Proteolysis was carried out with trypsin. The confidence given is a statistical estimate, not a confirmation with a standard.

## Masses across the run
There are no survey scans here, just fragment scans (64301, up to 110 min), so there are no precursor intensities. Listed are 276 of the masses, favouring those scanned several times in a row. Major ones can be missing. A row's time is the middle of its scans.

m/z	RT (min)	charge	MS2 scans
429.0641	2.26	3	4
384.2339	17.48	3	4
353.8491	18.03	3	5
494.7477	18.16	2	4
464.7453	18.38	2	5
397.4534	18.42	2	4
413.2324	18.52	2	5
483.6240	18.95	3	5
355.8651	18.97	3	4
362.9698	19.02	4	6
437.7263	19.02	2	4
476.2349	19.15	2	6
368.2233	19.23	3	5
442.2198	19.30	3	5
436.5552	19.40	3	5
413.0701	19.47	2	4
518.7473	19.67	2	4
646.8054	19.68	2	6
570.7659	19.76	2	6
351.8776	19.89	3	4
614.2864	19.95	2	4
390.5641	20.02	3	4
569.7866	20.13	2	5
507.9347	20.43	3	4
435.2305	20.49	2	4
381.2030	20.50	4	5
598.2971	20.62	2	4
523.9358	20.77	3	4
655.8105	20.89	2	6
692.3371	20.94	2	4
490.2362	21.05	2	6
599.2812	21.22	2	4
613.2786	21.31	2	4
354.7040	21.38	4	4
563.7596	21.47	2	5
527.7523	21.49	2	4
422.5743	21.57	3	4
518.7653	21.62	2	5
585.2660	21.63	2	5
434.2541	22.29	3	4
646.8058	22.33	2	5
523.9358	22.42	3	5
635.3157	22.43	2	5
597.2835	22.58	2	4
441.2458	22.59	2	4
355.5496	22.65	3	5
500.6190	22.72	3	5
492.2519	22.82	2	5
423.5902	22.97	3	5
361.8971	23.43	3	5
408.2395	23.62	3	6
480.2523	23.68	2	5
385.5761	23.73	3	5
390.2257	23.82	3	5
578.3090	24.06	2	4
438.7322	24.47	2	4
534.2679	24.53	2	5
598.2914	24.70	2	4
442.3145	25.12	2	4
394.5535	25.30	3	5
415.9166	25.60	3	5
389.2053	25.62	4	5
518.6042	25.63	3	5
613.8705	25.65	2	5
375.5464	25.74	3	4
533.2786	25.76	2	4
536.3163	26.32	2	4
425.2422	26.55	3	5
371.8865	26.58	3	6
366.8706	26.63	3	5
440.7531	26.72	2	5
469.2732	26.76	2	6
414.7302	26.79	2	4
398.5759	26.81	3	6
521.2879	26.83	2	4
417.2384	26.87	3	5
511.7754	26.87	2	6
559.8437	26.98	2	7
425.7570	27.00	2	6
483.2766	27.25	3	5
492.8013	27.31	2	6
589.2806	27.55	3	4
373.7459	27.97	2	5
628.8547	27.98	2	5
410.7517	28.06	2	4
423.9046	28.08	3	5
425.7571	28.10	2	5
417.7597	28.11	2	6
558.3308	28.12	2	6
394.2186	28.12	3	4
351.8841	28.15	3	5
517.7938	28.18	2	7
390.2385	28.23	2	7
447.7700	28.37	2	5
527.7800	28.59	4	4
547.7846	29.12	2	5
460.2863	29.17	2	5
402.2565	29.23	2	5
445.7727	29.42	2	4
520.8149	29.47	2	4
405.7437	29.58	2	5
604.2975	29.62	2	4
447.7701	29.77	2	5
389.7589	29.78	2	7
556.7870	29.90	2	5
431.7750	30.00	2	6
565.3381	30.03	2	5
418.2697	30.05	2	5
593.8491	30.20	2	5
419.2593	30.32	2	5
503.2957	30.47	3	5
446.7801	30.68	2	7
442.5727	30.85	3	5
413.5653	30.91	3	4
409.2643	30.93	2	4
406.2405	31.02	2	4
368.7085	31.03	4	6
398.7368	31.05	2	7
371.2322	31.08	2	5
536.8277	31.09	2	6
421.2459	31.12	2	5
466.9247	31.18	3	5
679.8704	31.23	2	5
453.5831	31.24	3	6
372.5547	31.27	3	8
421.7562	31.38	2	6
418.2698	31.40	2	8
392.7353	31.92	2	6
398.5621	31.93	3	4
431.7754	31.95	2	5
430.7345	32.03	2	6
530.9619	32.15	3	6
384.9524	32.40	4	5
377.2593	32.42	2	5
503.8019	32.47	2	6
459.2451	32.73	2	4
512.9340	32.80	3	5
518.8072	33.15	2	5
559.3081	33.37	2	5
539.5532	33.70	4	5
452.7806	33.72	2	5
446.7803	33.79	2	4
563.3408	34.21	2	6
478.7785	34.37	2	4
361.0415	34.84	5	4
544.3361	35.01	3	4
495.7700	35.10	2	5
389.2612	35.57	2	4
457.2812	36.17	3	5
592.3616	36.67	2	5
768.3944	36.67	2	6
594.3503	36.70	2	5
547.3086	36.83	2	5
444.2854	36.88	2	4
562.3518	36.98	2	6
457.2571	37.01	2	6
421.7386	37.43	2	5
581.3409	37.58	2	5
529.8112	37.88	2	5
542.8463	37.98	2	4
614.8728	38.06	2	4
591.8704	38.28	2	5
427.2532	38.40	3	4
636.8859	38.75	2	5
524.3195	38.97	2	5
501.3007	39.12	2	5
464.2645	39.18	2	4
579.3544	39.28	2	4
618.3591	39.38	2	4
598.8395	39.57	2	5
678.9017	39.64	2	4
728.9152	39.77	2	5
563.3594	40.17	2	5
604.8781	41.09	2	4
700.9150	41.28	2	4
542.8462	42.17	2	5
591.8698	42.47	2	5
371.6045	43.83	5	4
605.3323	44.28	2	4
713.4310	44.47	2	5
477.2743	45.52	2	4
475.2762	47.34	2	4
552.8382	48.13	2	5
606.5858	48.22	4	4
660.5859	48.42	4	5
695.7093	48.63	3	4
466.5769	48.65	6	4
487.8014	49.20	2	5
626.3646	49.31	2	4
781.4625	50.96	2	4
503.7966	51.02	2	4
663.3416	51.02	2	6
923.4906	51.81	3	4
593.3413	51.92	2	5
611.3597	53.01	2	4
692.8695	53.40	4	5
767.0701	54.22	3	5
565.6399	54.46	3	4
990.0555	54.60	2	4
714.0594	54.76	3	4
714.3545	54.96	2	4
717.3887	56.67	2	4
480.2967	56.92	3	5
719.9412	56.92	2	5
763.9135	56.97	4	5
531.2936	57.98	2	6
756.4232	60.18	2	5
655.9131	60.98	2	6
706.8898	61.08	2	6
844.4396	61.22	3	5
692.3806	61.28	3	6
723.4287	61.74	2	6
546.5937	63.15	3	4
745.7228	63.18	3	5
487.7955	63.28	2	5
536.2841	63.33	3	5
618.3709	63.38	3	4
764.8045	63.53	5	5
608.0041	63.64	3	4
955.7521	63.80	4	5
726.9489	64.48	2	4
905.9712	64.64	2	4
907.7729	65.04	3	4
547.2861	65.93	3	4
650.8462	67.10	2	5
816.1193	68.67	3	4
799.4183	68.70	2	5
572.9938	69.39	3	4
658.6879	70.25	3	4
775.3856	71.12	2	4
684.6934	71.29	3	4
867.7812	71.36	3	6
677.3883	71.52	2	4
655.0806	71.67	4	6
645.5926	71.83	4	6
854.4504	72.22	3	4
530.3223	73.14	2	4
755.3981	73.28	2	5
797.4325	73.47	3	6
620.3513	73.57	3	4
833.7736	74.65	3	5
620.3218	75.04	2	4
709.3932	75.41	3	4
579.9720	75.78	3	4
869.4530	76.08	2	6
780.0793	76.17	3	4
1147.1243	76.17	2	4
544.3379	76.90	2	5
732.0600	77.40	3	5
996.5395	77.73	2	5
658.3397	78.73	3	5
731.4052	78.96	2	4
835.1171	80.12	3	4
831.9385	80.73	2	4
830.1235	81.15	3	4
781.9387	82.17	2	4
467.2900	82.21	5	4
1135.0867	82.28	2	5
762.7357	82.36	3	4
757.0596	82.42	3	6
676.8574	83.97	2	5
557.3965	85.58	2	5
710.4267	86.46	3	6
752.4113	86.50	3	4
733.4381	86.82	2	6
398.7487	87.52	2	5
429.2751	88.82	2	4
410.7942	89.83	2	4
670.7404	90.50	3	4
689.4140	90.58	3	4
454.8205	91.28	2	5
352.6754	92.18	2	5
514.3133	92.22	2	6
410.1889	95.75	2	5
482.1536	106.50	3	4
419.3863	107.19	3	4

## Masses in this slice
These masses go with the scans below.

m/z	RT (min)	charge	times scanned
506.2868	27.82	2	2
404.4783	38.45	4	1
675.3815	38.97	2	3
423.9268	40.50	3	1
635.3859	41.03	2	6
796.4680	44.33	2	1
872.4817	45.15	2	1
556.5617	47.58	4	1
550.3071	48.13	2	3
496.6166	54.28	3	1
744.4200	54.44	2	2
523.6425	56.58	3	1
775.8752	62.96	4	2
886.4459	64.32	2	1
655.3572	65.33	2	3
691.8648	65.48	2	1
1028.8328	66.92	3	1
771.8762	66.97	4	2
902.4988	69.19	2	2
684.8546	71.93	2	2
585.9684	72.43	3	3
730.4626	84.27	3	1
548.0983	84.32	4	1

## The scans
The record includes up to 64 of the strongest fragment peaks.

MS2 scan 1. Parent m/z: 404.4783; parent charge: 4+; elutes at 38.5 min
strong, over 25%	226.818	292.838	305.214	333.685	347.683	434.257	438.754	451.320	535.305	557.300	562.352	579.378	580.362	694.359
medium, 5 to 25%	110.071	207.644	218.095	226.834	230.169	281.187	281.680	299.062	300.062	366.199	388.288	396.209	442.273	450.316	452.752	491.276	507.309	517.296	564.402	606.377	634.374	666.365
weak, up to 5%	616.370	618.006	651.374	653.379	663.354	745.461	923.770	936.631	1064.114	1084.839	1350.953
Peptide call: (tmtpro)-HDHPIMEK(tmtpro), firm
Identified fragments: y1 +K(tmtpro) 451.320, y2 +E 580.362, b1 +(tmtpro)-H 442.273, b2 +D 557.300, b3 +H 694.359, b3 2+ 347.683, b4 2+ +P 396.209, b5 2+ +I 452.752, y2-H2O 562.352, y2-H2O 2+ 281.680, a3 666.365, Imm-H 110.071, cleaved tag 305.214

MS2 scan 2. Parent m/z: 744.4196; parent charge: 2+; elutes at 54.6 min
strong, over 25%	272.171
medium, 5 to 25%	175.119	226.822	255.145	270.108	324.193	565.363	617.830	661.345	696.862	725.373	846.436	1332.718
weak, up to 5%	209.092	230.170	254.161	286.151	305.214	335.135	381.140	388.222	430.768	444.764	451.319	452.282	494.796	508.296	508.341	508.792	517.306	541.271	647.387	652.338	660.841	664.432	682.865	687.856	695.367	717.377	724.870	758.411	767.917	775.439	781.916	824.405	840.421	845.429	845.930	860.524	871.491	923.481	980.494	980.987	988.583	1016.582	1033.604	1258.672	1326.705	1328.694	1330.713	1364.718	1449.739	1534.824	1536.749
Peptide call: (tmtpro)-FQDEVGGK(tmtpro), good
Identified fragments: y1 +K(tmtpro) 451.319, y2 +G 508.341, y3 +G 565.363, y4 +V 664.432, b1 +(tmtpro)-F 452.282, b3 +QD 695.367, b4 +E 824.405, b5 +V 923.481, b6 +G 980.494, cleaved tag 305.214

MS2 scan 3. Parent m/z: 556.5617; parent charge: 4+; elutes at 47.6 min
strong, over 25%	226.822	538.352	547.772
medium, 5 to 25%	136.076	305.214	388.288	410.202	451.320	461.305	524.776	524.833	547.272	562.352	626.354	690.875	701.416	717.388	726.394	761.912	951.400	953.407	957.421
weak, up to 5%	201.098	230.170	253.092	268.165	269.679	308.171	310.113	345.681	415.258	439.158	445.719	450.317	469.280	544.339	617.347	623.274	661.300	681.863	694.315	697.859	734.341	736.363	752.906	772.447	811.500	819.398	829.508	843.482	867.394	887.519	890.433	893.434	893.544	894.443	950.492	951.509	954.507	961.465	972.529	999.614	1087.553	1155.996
Peptide call: EK(tmtpro)PAVLGHDEAAYSK(tmtpro), firm
Identified fragments: y1 +K(tmtpro) 451.320, y2 +S 538.352, y2 2+ 269.679, y3 +Y 701.416, y4 +A 772.447, y5 +A 843.482, y6 +E 972.529, y7 +D 1087.553, y10 2+ +LGH 697.859, b2 +EK(tmtpro) 562.352, b5 +PAV 829.508, b5 2+ 415.258, b7 +LG 999.614, b9 2+ +HD 626.354, b10 2+ +E 690.875, b11 2+ +A 726.394, b12 2+ +A 761.912, b2-H2O 544.339, b5-H2O 811.500, b9-H2O 2+ 617.347, b10-H2O 2+ 681.863, b11-H2O 2+ 717.388, b12-H2O 2+ 752.906, int HD 253.092, int PAV 268.165, int LGH 308.171, int GHD 310.113, int GHDE 439.158, Imm-Y 136.076, cleaved tag 305.214

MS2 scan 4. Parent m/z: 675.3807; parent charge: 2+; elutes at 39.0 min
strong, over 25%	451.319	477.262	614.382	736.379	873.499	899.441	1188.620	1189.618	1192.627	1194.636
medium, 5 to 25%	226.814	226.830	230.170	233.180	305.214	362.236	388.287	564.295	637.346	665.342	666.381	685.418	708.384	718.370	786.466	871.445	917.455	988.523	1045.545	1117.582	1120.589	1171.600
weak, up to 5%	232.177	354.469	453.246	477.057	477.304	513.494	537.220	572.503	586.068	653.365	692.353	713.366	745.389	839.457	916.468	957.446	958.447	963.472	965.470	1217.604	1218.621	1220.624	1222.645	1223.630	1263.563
Peptide call: (tmtpro)-GDSTAYK(tmtpro), firm
Identified fragments: y1 +K(tmtpro) 451.319, y2 +Y 614.382, y3 +A 685.418, y4 +T 786.466, y5 +S 873.499, y6 +D 988.523, b1 +(tmtpro)-G 362.236, b2 +D 477.262, b3 +S 564.295, b4 +T 665.342, b5 +A 736.379, b6 +Y 899.441, b5-H2O 718.370, a4 637.346, a5 708.384, a6 871.445, prec-H2O 2+ 666.381, cleaved tag 305.214

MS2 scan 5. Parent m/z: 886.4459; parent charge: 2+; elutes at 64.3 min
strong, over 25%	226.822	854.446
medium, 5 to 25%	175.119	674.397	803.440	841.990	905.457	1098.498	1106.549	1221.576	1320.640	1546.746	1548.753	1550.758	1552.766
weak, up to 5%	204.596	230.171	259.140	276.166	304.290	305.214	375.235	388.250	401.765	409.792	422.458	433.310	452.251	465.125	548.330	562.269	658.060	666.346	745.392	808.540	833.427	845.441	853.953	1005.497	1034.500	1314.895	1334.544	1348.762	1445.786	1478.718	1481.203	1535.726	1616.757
Peptide call: (tmtpro)-M(ox)VDTSDEWIVTR, firm
Identified fragments: y1 +R 175.119, y2 +T 276.166, y3 +V 375.235, y5 +WI 674.397, y6 +E 803.440, y8 +SD 1005.497, y9 +T 1106.549, y10 +D 1221.576, y11 +V 1320.640, b1 +(tmtpro)-M(ox) 452.251, b3 +VD 666.346, b7 1098.498, y2-NH3 259.140, b6-CH4SO 905.457, b7-CH4SO 1034.500, b10-H2O 1478.718, prec-CH4SO 2+ 854.446, cleaved tag 305.214

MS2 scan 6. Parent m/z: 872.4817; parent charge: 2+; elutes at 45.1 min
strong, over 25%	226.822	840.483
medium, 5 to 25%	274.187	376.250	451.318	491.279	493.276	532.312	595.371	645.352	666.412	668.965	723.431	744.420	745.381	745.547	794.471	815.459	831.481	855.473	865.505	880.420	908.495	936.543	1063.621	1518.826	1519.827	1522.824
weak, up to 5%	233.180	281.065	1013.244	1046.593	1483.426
Peptide call: (tmtpro)-ADM(ox)AVAAAGAGSK(tmtpro), firm
Identified fragments: y1 +K(tmtpro) 451.318, y3 +GS 595.371, y4 +A 666.412, y5 +G 723.431, y6 +A 794.471, y7 +A 865.505, y8 +A 936.543, b1 +(tmtpro)-A 376.250, b2 +D 491.279, b4-CH4SO 645.352, b5-CH4SO 744.420, b6-CH4SO 815.459, prec-CH4SO 2+ 840.483

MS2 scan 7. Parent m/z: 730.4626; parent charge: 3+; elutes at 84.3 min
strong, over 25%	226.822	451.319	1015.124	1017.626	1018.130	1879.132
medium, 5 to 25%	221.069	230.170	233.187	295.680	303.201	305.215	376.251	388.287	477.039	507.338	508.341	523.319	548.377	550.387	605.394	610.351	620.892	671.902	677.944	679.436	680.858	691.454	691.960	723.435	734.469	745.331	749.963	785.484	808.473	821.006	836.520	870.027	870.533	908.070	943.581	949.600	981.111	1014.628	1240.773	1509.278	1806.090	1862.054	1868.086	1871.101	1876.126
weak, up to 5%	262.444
Peptide call: (tmtpro)-AFSILLK(tmtpro)EEVK(tmtpro), firm
Identified fragments: y1 +K(tmtpro) 451.319, y2 +V 550.387, y3 +E 679.436, y4 +E 808.473, y5 +K(tmtpro) 1240.773, y5 2+ 620.892, b1 +(tmtpro)-A 376.251, b2 +F 523.319, b3 +S 610.351, b4 +I 723.435, b5 +L 836.520, b6 +L 949.600, b7 2+ +K(tmtpro) 691.454, b10 2+ +EEV 870.027, cleaved tag 305.215, b7 2+ isotope 691.960

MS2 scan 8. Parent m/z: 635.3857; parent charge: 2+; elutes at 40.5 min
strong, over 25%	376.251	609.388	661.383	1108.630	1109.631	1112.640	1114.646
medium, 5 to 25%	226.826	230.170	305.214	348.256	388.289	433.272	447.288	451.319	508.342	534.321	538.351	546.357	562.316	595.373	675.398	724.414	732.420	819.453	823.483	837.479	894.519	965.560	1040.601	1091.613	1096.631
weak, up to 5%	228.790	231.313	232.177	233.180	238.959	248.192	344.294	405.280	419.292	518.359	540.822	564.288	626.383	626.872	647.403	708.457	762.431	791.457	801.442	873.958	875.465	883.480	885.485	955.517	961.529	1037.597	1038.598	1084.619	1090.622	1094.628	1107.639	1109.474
Peptide call: (tmtpro)-AAVDASK(tmtpro), firm
Identified fragments: y1 +K(tmtpro) 451.319, y2 +S 538.351, y3 +A 609.388, y4 +D 724.414, y5 +V 823.483, y6 +A 894.519, b1 +(tmtpro)-A 376.251, b2 +A 447.288, b3 +V 546.357, b4 +D 661.383, b5 +A 732.420, b6 +S 819.453, b6-H2O 801.442, a1 348.256, a2 419.292, a3 518.359, a6 791.457, prec-H2O 2+ 626.383, prec-NH3 2+ 626.872, cleaved tag 305.214

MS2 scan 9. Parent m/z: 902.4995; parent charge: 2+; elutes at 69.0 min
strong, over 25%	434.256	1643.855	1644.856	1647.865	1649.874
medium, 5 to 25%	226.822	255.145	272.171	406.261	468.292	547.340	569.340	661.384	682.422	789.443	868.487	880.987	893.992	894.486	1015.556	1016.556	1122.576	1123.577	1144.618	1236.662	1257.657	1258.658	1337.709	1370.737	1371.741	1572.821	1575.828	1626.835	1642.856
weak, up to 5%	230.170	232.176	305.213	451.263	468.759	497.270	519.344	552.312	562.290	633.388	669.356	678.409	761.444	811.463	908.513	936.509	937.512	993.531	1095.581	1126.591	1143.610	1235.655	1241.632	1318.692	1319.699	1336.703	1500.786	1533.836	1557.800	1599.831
Peptide call: (tmtpro)-EINQFGEITPVPR, firm
Identified fragments: y2 +PR 272.171, y4 +PV 468.292, y5 +T 569.340, y6 +I 682.422, y7 +E 811.463, y8 +G 868.487, y9 +F 1015.556, y10 +Q 1143.610, y11 +N 1257.657, y12 +I 1370.737, b1 +(tmtpro)-E 434.256, b2 +I 547.340, b3 +N 661.384, b4 +Q 789.443, b5 +F 936.509, b6 +G 993.531, b7 +E 1122.576, b8 +I 1235.655, b9 +T 1336.703, y2-NH3 255.145, y4-NH3 451.263, y5-NH3 552.312, y10-NH3 1126.591, b9-H2O 1318.692, a1 406.261, a2 519.344, a3 633.388, a4 761.444, a5 908.513, prec-NH3 2+ 893.992, cleaved tag 305.213, prec-NH3 2+ isotope 894.486, b5 isotope 937.512, b7 isotope 1123.577

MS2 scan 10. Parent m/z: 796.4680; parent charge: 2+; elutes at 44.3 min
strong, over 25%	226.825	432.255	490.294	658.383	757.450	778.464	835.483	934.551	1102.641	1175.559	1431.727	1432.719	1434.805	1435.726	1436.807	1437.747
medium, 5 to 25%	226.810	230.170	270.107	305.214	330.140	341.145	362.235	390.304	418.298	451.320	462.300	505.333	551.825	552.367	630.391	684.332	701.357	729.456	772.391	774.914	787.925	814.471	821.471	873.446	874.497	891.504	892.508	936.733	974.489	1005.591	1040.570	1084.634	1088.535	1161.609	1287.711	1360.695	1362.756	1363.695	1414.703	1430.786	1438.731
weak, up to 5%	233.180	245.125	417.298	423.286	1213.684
Peptide call: (tmtpro)-GQPAVGPETK(tmtpro), firm
Identified fragments: y1 +K(tmtpro) 451.320, y2 +T 552.367, y4 +PE 778.464, y5 +G 835.483, y6 +V 934.551, y7 +A 1005.591, y8 +P 1102.641, y8 2+ 551.825, b1 +(tmtpro)-G 362.235, b2 +Q 490.294, b4 +PA 658.383, b5 +V 757.450, b6 +G 814.471, b8 +PE 1040.570, y8-H2O 1084.634, y9-NH3 1213.684, a2 462.300, a4 630.391, a5 729.456, cleaved tag 305.214
Probable co-eluting peptide: (tmtpro)-LSNTTAPGDAVSR/2 at m/z 796.93, with y4 432.255, b2 505.333, y7 701.357, y8 772.391, b5 821.471, y9 873.446, b6 892.508, y10 974.489, y11 1088.535, b9 1161.609, y12 1175.559

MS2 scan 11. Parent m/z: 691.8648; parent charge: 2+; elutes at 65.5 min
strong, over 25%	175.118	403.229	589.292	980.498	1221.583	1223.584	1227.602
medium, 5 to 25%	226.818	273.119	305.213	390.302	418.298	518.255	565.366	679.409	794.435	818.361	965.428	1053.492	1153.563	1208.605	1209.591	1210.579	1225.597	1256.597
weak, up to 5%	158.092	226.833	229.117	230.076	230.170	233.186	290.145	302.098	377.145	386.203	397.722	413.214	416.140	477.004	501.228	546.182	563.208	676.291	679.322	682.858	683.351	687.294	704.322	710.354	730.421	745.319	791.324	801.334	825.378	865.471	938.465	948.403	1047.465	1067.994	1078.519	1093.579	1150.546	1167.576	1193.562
Peptide call: (tmtpro)-LFNDADIDR, firm
Identified fragments: y1 +R 175.118, y2 +D 290.145, y3 +I 403.229, y4 +D 518.255, y5 +A 589.292, y6 +D 704.322, y7 +N 818.361, y8 +F 965.428, b1 +(tmtpro)-L 418.298, b2 +F 565.366, b3 +N 679.409, b4 +D 794.435, b5 +A 865.471, b6 +D 980.498, b7 +I 1093.579, b8 +D 1208.605, y1-NH3 158.092, y2-NH3 273.119, y3-NH3 386.203, y4-NH3 501.228, y6-NH3 687.294, y7-NH3 801.334, y8-NH3 948.403, a1 390.302, prec-H2O 2+ 682.858, prec-NH3 2+ 683.351, int DI 229.117, int ND 230.076, int DAD 302.098, int FND 377.145, int NDAD 416.140, cleaved tag 305.213

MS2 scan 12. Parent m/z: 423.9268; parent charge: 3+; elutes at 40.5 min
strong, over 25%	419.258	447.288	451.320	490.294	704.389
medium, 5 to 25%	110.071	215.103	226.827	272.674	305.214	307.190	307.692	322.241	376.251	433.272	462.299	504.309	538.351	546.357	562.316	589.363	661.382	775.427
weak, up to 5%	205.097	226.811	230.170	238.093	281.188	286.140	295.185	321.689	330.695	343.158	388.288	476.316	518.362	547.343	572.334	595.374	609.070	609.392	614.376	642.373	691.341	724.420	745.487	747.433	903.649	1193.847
Same neutral mass as scan 8, in a different charge state and at about the same time. The peaks in common include scan 8's b1, b2, b3, b4, y1, y2, y3 and y4.
Peptide call: (tmtpro)-AAVDASK(tmtpro), firm
Identified fragments: y1 +K(tmtpro) 451.320, y2 +S 538.351, y3 +A 609.392, y4 +D 724.420, b1 +(tmtpro)-A 376.251, b2 +A 447.288, b3 +V 546.357, b4 +D 661.382, a3 518.362, int AVD 286.140, cleaved tag 305.214

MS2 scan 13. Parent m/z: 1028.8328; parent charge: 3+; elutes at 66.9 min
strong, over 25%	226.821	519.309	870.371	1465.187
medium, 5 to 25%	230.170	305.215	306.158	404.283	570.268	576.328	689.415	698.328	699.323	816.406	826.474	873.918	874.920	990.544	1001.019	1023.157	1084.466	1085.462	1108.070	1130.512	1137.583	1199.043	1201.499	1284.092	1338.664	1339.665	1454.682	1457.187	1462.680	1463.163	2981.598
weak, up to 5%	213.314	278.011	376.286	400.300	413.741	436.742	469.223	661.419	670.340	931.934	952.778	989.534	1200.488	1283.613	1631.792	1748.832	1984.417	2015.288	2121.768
Peptide call: (tmtpro)-VDGLHYFSDN(deam)K(tmtpro)DVDGDQTYMR, firm
Identified fragments: y2 +MR 306.158, y3 +Y 469.223, y4 +T 570.268, y5 +Q 698.328, y7 +GD 870.371, y9 +VD 1084.466, y11 +K(tmtpro)D 1631.792, y11 2+ 816.406, y12 2+ +N(deam) 873.918, y19 2+ 1283.613, b1 +(tmtpro)-V 404.283, b2 +D 519.309, b3 +G 576.328, b4 +L 689.415, b5 +H 826.474, b5 2+ 413.741, b6 +Y 989.534, b9 +FSD 1338.664, b12 2+ +N(deam)K(tmtpro)D 1001.019, b14 2+ +VD 1108.070, a1 376.286, a4 661.419, prec-NH3 3+ 1023.157, cleaved tag 305.215, b6 isotope 990.544, b9 isotope 1339.665

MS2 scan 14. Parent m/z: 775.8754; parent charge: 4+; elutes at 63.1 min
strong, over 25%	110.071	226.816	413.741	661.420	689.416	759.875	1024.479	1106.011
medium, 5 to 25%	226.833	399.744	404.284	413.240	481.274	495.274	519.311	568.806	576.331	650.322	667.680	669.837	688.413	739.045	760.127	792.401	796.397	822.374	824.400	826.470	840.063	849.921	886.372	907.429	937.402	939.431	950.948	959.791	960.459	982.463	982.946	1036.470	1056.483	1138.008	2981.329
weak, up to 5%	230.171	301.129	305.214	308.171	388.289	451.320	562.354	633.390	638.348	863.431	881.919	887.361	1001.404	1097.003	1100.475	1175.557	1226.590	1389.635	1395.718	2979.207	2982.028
Against scan 13, this peptide measures about 16.00 Da heavier. Shared peaks include that scan's b1, b2, b3, b4, b5 and b5 2+. Moved by the same mass, divided by the ion's charge: scan 13's y7 to 886.372, y9 to 1100.475, y11 2+ to 824.400, y12 2+ to 881.919.
Peptide call: (tmtpro)-VDGLHYFSDN(deam)K(tmtpro)DVDGDQTYM(ox)R, firm
Identified fragments: y7 886.372, y8 +D 1001.404, y9 +V 1100.475, y11 2+ +K(tmtpro)D 824.400, y12 2+ +N(deam) 881.919, y13 2+ +D 939.431, y14 2+ +S 982.946, y15 2+ +F 1056.483, y16 2+ +Y 1138.008, b1 +(tmtpro)-V 404.284, b2 +D 519.311, b3 +G 576.331, b4 +L 689.416, b5 +H 826.470, b5 2+ 413.741, b6 2+ +Y 495.274, b7 2+ +F 568.806, b9 2+ +SD 669.837, b12 3+ +N(deam)K(tmtpro)D 667.680, b14 3+ +VD 739.045, b16 3+ +GD 796.397, y7-CH4SO 822.374, y8-CH4SO 937.402, y9-CH4SO 1036.470, y11-CH4SO 2+ 792.401, y12-CH4SO 2+ 849.921, y13-CH4SO 2+ 907.429, y14-CH4SO 2+ 950.948, y15-CH4SO 2+ 1024.479, y16-CH4SO 2+ 1106.011, a4 661.420, prec-CH4SO 4+ 759.875, int HY 301.129, int GLH 308.171, Imm-H 110.071, cleaved tag 305.214, prec-CH4SO 4+ isotope 760.127

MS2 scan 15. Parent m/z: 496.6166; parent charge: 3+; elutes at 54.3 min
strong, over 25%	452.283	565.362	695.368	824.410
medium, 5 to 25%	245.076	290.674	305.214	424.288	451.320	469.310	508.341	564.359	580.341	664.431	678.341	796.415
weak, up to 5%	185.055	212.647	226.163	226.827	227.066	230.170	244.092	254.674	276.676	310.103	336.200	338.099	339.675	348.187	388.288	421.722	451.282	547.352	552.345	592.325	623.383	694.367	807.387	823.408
The same neutral mass as scan 2, at another charge and at about the same time. Recurring here: scan 2's b1, b3, b4, y1, y2, y3 and y4.
Peptide call: (tmtpro)-FQDEVGGK(tmtpro), firm
Identified fragments: y1 +K(tmtpro) 451.320, y1 2+ 226.163, y2 +G 508.341, y2 2+ 254.674, y3 +G 565.362, y4 +V 664.431, b1 +(tmtpro)-F 452.283, b2 +Q 580.341, b3 +D 695.368, b4 +E 824.410, y3-H2O 547.352, b3-NH3 678.341, b4-NH3 807.387, a1 424.288, a2 552.345, a4 796.415, int DE-H2O 227.066, int QD 244.092, int DE 245.076, cleaved tag 305.214

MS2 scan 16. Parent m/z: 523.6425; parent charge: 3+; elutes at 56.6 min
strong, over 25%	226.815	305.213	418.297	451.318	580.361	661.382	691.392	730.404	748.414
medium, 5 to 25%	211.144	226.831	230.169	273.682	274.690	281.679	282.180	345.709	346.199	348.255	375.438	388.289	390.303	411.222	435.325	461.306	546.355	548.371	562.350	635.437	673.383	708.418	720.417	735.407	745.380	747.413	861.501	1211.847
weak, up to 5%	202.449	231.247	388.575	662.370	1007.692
Peptide call: (tmtpro)-LQDSLQEK(tmtpro), firm
Identified fragments: y1 +K(tmtpro) 451.318, y2 +E 580.361, y3 +Q 708.418, b1 +(tmtpro)-L 418.297, b2 +Q 546.355, b3 +D 661.382, b4 +S 748.414, b5 +L 861.501, y2-H2O 562.350, y2-H2O 2+ 281.679, y3-NH3 691.392, y3-H2O 2+ 345.709, y3-NH3 2+ 346.199, b4-H2O 730.404, a1 390.303, a4 720.417, cleaved tag 305.213

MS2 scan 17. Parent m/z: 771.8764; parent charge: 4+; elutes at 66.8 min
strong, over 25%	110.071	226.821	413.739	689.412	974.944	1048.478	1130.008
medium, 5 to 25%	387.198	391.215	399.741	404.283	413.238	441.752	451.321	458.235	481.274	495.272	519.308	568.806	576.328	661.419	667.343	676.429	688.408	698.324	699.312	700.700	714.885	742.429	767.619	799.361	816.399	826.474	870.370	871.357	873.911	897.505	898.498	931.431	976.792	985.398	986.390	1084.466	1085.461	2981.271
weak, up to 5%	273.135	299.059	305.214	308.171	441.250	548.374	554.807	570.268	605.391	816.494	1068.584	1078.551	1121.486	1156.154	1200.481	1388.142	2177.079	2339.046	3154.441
The same neutral mass as scan 13, at another charge and at about the same time. A modification may sit on another residue here, which would move the fragments between the two sites. The peaks in common include scan 13's b1, b2, b3, b4, b5, b5 2+, y4 and y12 2+.
Peptide call: (tmtpro)-VDGLHYFSDNK(tmtpro)DVDGDQ(deam)TYMR, tentative; (tmtpro)-VDGLHYFSDN(deam)K(tmtpro)DVDGDQTYMR, tentative
Identified fragments (first sequence): y4 570.268, y5 +Q(deam) 699.312, y7 +GD 871.357, y8 +D 986.390, y9 +V 1085.461, y10 +D 1200.481, y12 2+ +NK(tmtpro) 873.911, y13 2+ +D 931.431, y14 2+ +S 974.944, y15 2+ +F 1048.478, y16 2+ +Y 1130.008, y17 3+ +H 799.361, b1 +(tmtpro)-V 404.283, b2 +D 519.308, b3 +G 576.328, b4 +L 689.412, b5 +H 826.474, b5 2+ 413.739, b6 2+ +Y 495.272, b7 2+ +F 568.806, b12 3+ 667.343, y16-NH3 2+ 1121.486, a4 661.419, prec-NH3 4+ 767.619, int GLH 308.171, Imm-H 110.071, cleaved tag 305.214

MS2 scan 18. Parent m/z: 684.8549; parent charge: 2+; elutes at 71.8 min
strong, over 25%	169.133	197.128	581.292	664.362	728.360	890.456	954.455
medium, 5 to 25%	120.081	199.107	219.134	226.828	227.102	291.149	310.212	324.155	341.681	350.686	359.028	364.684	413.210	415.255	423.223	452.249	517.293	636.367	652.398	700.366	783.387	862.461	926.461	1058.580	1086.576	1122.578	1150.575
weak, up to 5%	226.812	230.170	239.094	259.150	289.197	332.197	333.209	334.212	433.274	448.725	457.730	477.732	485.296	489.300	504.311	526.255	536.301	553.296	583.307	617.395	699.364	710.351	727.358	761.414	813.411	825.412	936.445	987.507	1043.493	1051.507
Peptide call: (tmtpro)-M(ox)EFPEPVIS, firm
Identified fragments: y2 +IS 219.134, y4 +PV 415.255, b1 +(tmtpro)-M(ox) 452.249, b2 +E 581.292, b3 +F 728.360, b4 +P 825.412, b5 +E 954.455, b6 +P 1051.507, b7 +V 1150.575, b2-CH4SO 517.293, b3-CH4SO 664.362, b3-H2O 710.351, b4-CH4SO 761.414, b5-CH4SO 890.456, b5-H2O 936.445, b6-CH4SO 987.507, b7-CH4SO 1086.576, a2 553.296, a3 700.366, a5 926.461, a7 1122.578, int PV-CO 169.133, int PV 197.128, int PE-CO 199.107, int PE 227.102, int PVI 310.212, int PEP 324.155, int PEPV 423.223, Imm-F 120.081

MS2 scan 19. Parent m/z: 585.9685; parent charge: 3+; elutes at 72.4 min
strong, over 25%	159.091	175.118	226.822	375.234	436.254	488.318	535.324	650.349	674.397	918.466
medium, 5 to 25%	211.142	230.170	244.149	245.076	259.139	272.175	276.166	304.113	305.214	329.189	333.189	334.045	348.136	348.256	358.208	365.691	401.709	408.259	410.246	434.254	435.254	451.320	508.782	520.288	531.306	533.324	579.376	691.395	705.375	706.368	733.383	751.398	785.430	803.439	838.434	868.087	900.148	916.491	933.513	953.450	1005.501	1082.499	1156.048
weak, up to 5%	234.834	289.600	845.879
Against scan 5, the neutral mass is about 15.99 Da lighter. The peaks in common include scan 5's y1, y2, y3, y5, y6 and y8. Shifted by that mass: that scan's b1 to 436.254, b3 to 650.349, b7 to 1082.499.
Peptide call: (tmtpro)-MVDTSDEWIVTR, firm
Identified fragments: y1 +R 175.118, y2 +T 276.166, y3 +V 375.234, y4 +I 488.318, y5 +W 674.397, y6 +E 803.439, y7 +D 918.466, y8 +S 1005.501, b1 +(tmtpro)-M 436.254, b2 +V 535.324, b3 +D 650.349, b4 +T 751.398, b5 +S 838.434, b6 +D 953.450, b7 +E 1082.499, y2-NH3 259.139, y3-NH3 358.208, y5-NH3 2+ 329.189, y6-H2O 785.430, b4-H2O 733.383, a1 408.259, int DE 245.076, int DTS 304.113, Imm-W 159.091, cleaved tag 305.214

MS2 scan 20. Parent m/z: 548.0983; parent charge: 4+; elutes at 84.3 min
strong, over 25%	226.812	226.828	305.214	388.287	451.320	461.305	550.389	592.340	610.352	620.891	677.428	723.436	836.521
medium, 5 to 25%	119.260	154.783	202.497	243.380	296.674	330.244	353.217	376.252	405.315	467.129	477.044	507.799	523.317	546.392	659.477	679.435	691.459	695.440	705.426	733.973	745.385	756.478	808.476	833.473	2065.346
Same neutral mass as scan 7, at another charge and at about the same time. The peaks in common include scan 7's b4, b5, b7 2+, y1, y2, y3, y4 and y5 2+.
Peptide call: (tmtpro)-AFSILLK(tmtpro)EEVK(tmtpro), firm
Identified fragments: y1 +K(tmtpro) 451.320, y2 +V 550.389, y3 +E 679.435, y4 +E 808.476, y5 2+ +K(tmtpro) 620.891, y6 2+ +L 677.428, y7 2+ +L 733.973, b1 +(tmtpro)-A 376.252, b2 +F 523.317, b3 +S 610.352, b4 +I 723.436, b5 +L 836.521, b7 2+ +LK(tmtpro) 691.459, b3-H2O 592.340, b4-H2O 705.426, a4 695.440, int LK(tmtpro) 546.392, int LLK(tmtpro) 659.477, cleaved tag 305.214

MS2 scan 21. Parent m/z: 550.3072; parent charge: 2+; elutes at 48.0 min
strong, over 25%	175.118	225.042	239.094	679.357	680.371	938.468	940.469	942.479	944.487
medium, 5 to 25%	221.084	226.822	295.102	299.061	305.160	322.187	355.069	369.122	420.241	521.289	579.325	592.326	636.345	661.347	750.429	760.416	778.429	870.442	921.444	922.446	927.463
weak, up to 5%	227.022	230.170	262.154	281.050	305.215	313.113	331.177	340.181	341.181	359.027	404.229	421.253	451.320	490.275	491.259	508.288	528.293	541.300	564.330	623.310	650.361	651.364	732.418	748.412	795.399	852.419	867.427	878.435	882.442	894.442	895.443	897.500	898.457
Peptide call: (tmtpro)-DTASVFR, firm
Identified fragments: y1 +R 175.118, y2 +F 322.187, y3 +V 421.253, y4 +S 508.288, y5 +A 579.325, y6 +T 680.371, b1 +(tmtpro)-D 420.241, b2 +T 521.289, b3 +A 592.326, b4 +S 679.357, b5 +V 778.429, y2-NH3 305.160, y3-NH3 404.229, y4-H2O 490.275, y4-NH3 491.259, b4-H2O 661.347, b5-H2O 760.416, a3 564.330, a4 651.364, a5 750.429, prec-H2O 2+ 541.300, cleaved tag 305.215

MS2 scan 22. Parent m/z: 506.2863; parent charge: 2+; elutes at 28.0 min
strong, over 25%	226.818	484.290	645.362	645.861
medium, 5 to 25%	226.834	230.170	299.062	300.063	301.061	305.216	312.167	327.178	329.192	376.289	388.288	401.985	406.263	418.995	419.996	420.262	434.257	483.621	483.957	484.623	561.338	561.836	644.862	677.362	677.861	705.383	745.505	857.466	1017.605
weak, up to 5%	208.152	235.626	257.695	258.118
Peptide call: unknown

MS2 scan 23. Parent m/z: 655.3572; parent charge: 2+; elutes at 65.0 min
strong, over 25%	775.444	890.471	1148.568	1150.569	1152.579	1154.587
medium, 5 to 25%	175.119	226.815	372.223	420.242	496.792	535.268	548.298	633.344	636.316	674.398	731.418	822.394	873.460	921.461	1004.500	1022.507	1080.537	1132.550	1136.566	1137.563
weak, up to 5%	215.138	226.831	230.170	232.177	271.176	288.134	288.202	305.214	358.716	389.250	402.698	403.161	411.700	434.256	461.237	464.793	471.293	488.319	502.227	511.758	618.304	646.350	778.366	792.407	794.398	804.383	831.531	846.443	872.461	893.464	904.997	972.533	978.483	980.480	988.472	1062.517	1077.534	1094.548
Peptide call: (tmtpro)-DDTWVTLR, firm
Identified fragments: y1 +R 175.119, y2 +L 288.202, y3 +T 389.250, y4 +V 488.319, y5 +W 674.398, y6 +T 775.444, y7 +D 890.471, b1 +(tmtpro)-D 420.242, b2 +D 535.268, b3 +T 636.316, b4 +W 822.394, b5 +V 921.461, b6 +T 1022.507, y2-NH3 271.176, y3-NH3 372.223, y4-NH3 471.293, y7-H2O 872.461, b3-H2O 618.304, b4-H2O 804.383, b6-H2O 1004.500, a4 794.398, a5 893.464, prec-H2O 2+ 646.350, int TL 215.138, int TW 288.134, int DTW 403.161, int DTWV 502.227, cleaved tag 305.214

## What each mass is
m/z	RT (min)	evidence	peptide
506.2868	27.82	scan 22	unlabelled
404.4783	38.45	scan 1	(tmtpro)-HDHPIMEK(tmtpro)
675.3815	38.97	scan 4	(tmtpro)-GDSTAYK(tmtpro)
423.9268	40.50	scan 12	(tmtpro)-AAVDASK(tmtpro)
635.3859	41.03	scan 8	(tmtpro)-AAVDASK(tmtpro)
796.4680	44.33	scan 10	(tmtpro)-GQPAVGPETK(tmtpro)
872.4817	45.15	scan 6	(tmtpro)-ADM(ox)AVAAAGAGSK(tmtpro)
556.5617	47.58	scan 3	EK(tmtpro)PAVLGHDEAAYSK(tmtpro)
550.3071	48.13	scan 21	(tmtpro)-DTASVFR
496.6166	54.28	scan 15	(tmtpro)-FQDEVGGK(tmtpro)
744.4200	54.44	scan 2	(tmtpro)-FQDEVGGK(tmtpro)
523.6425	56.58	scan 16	(tmtpro)-LQDSLQEK(tmtpro)
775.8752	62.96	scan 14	(tmtpro)-VDGLHYFSDN(deam)K(tmtpro)DVDGDQTYM(ox)R
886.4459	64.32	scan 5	(tmtpro)-M(ox)VDTSDEWIVTR
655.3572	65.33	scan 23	(tmtpro)-DDTWVTLR
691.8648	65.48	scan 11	(tmtpro)-LFNDADIDR
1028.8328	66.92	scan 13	(tmtpro)-VDGLHYFSDN(deam)K(tmtpro)DVDGDQTYMR
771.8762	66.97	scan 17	(tmtpro)-VDGLHYFSDNK(tmtpro)DVDGDQ(deam)TYMR (site uncertain)
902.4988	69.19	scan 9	(tmtpro)-EINQFGEITPVPR
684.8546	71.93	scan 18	(tmtpro)-M(ox)EFPEPVIS
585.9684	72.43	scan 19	(tmtpro)-MVDTSDEWIVTR
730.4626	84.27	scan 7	(tmtpro)-AFSILLK(tmtpro)EEVK(tmtpro)
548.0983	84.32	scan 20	(tmtpro)-AFSILLK(tmtpro)EEVK(tmtpro)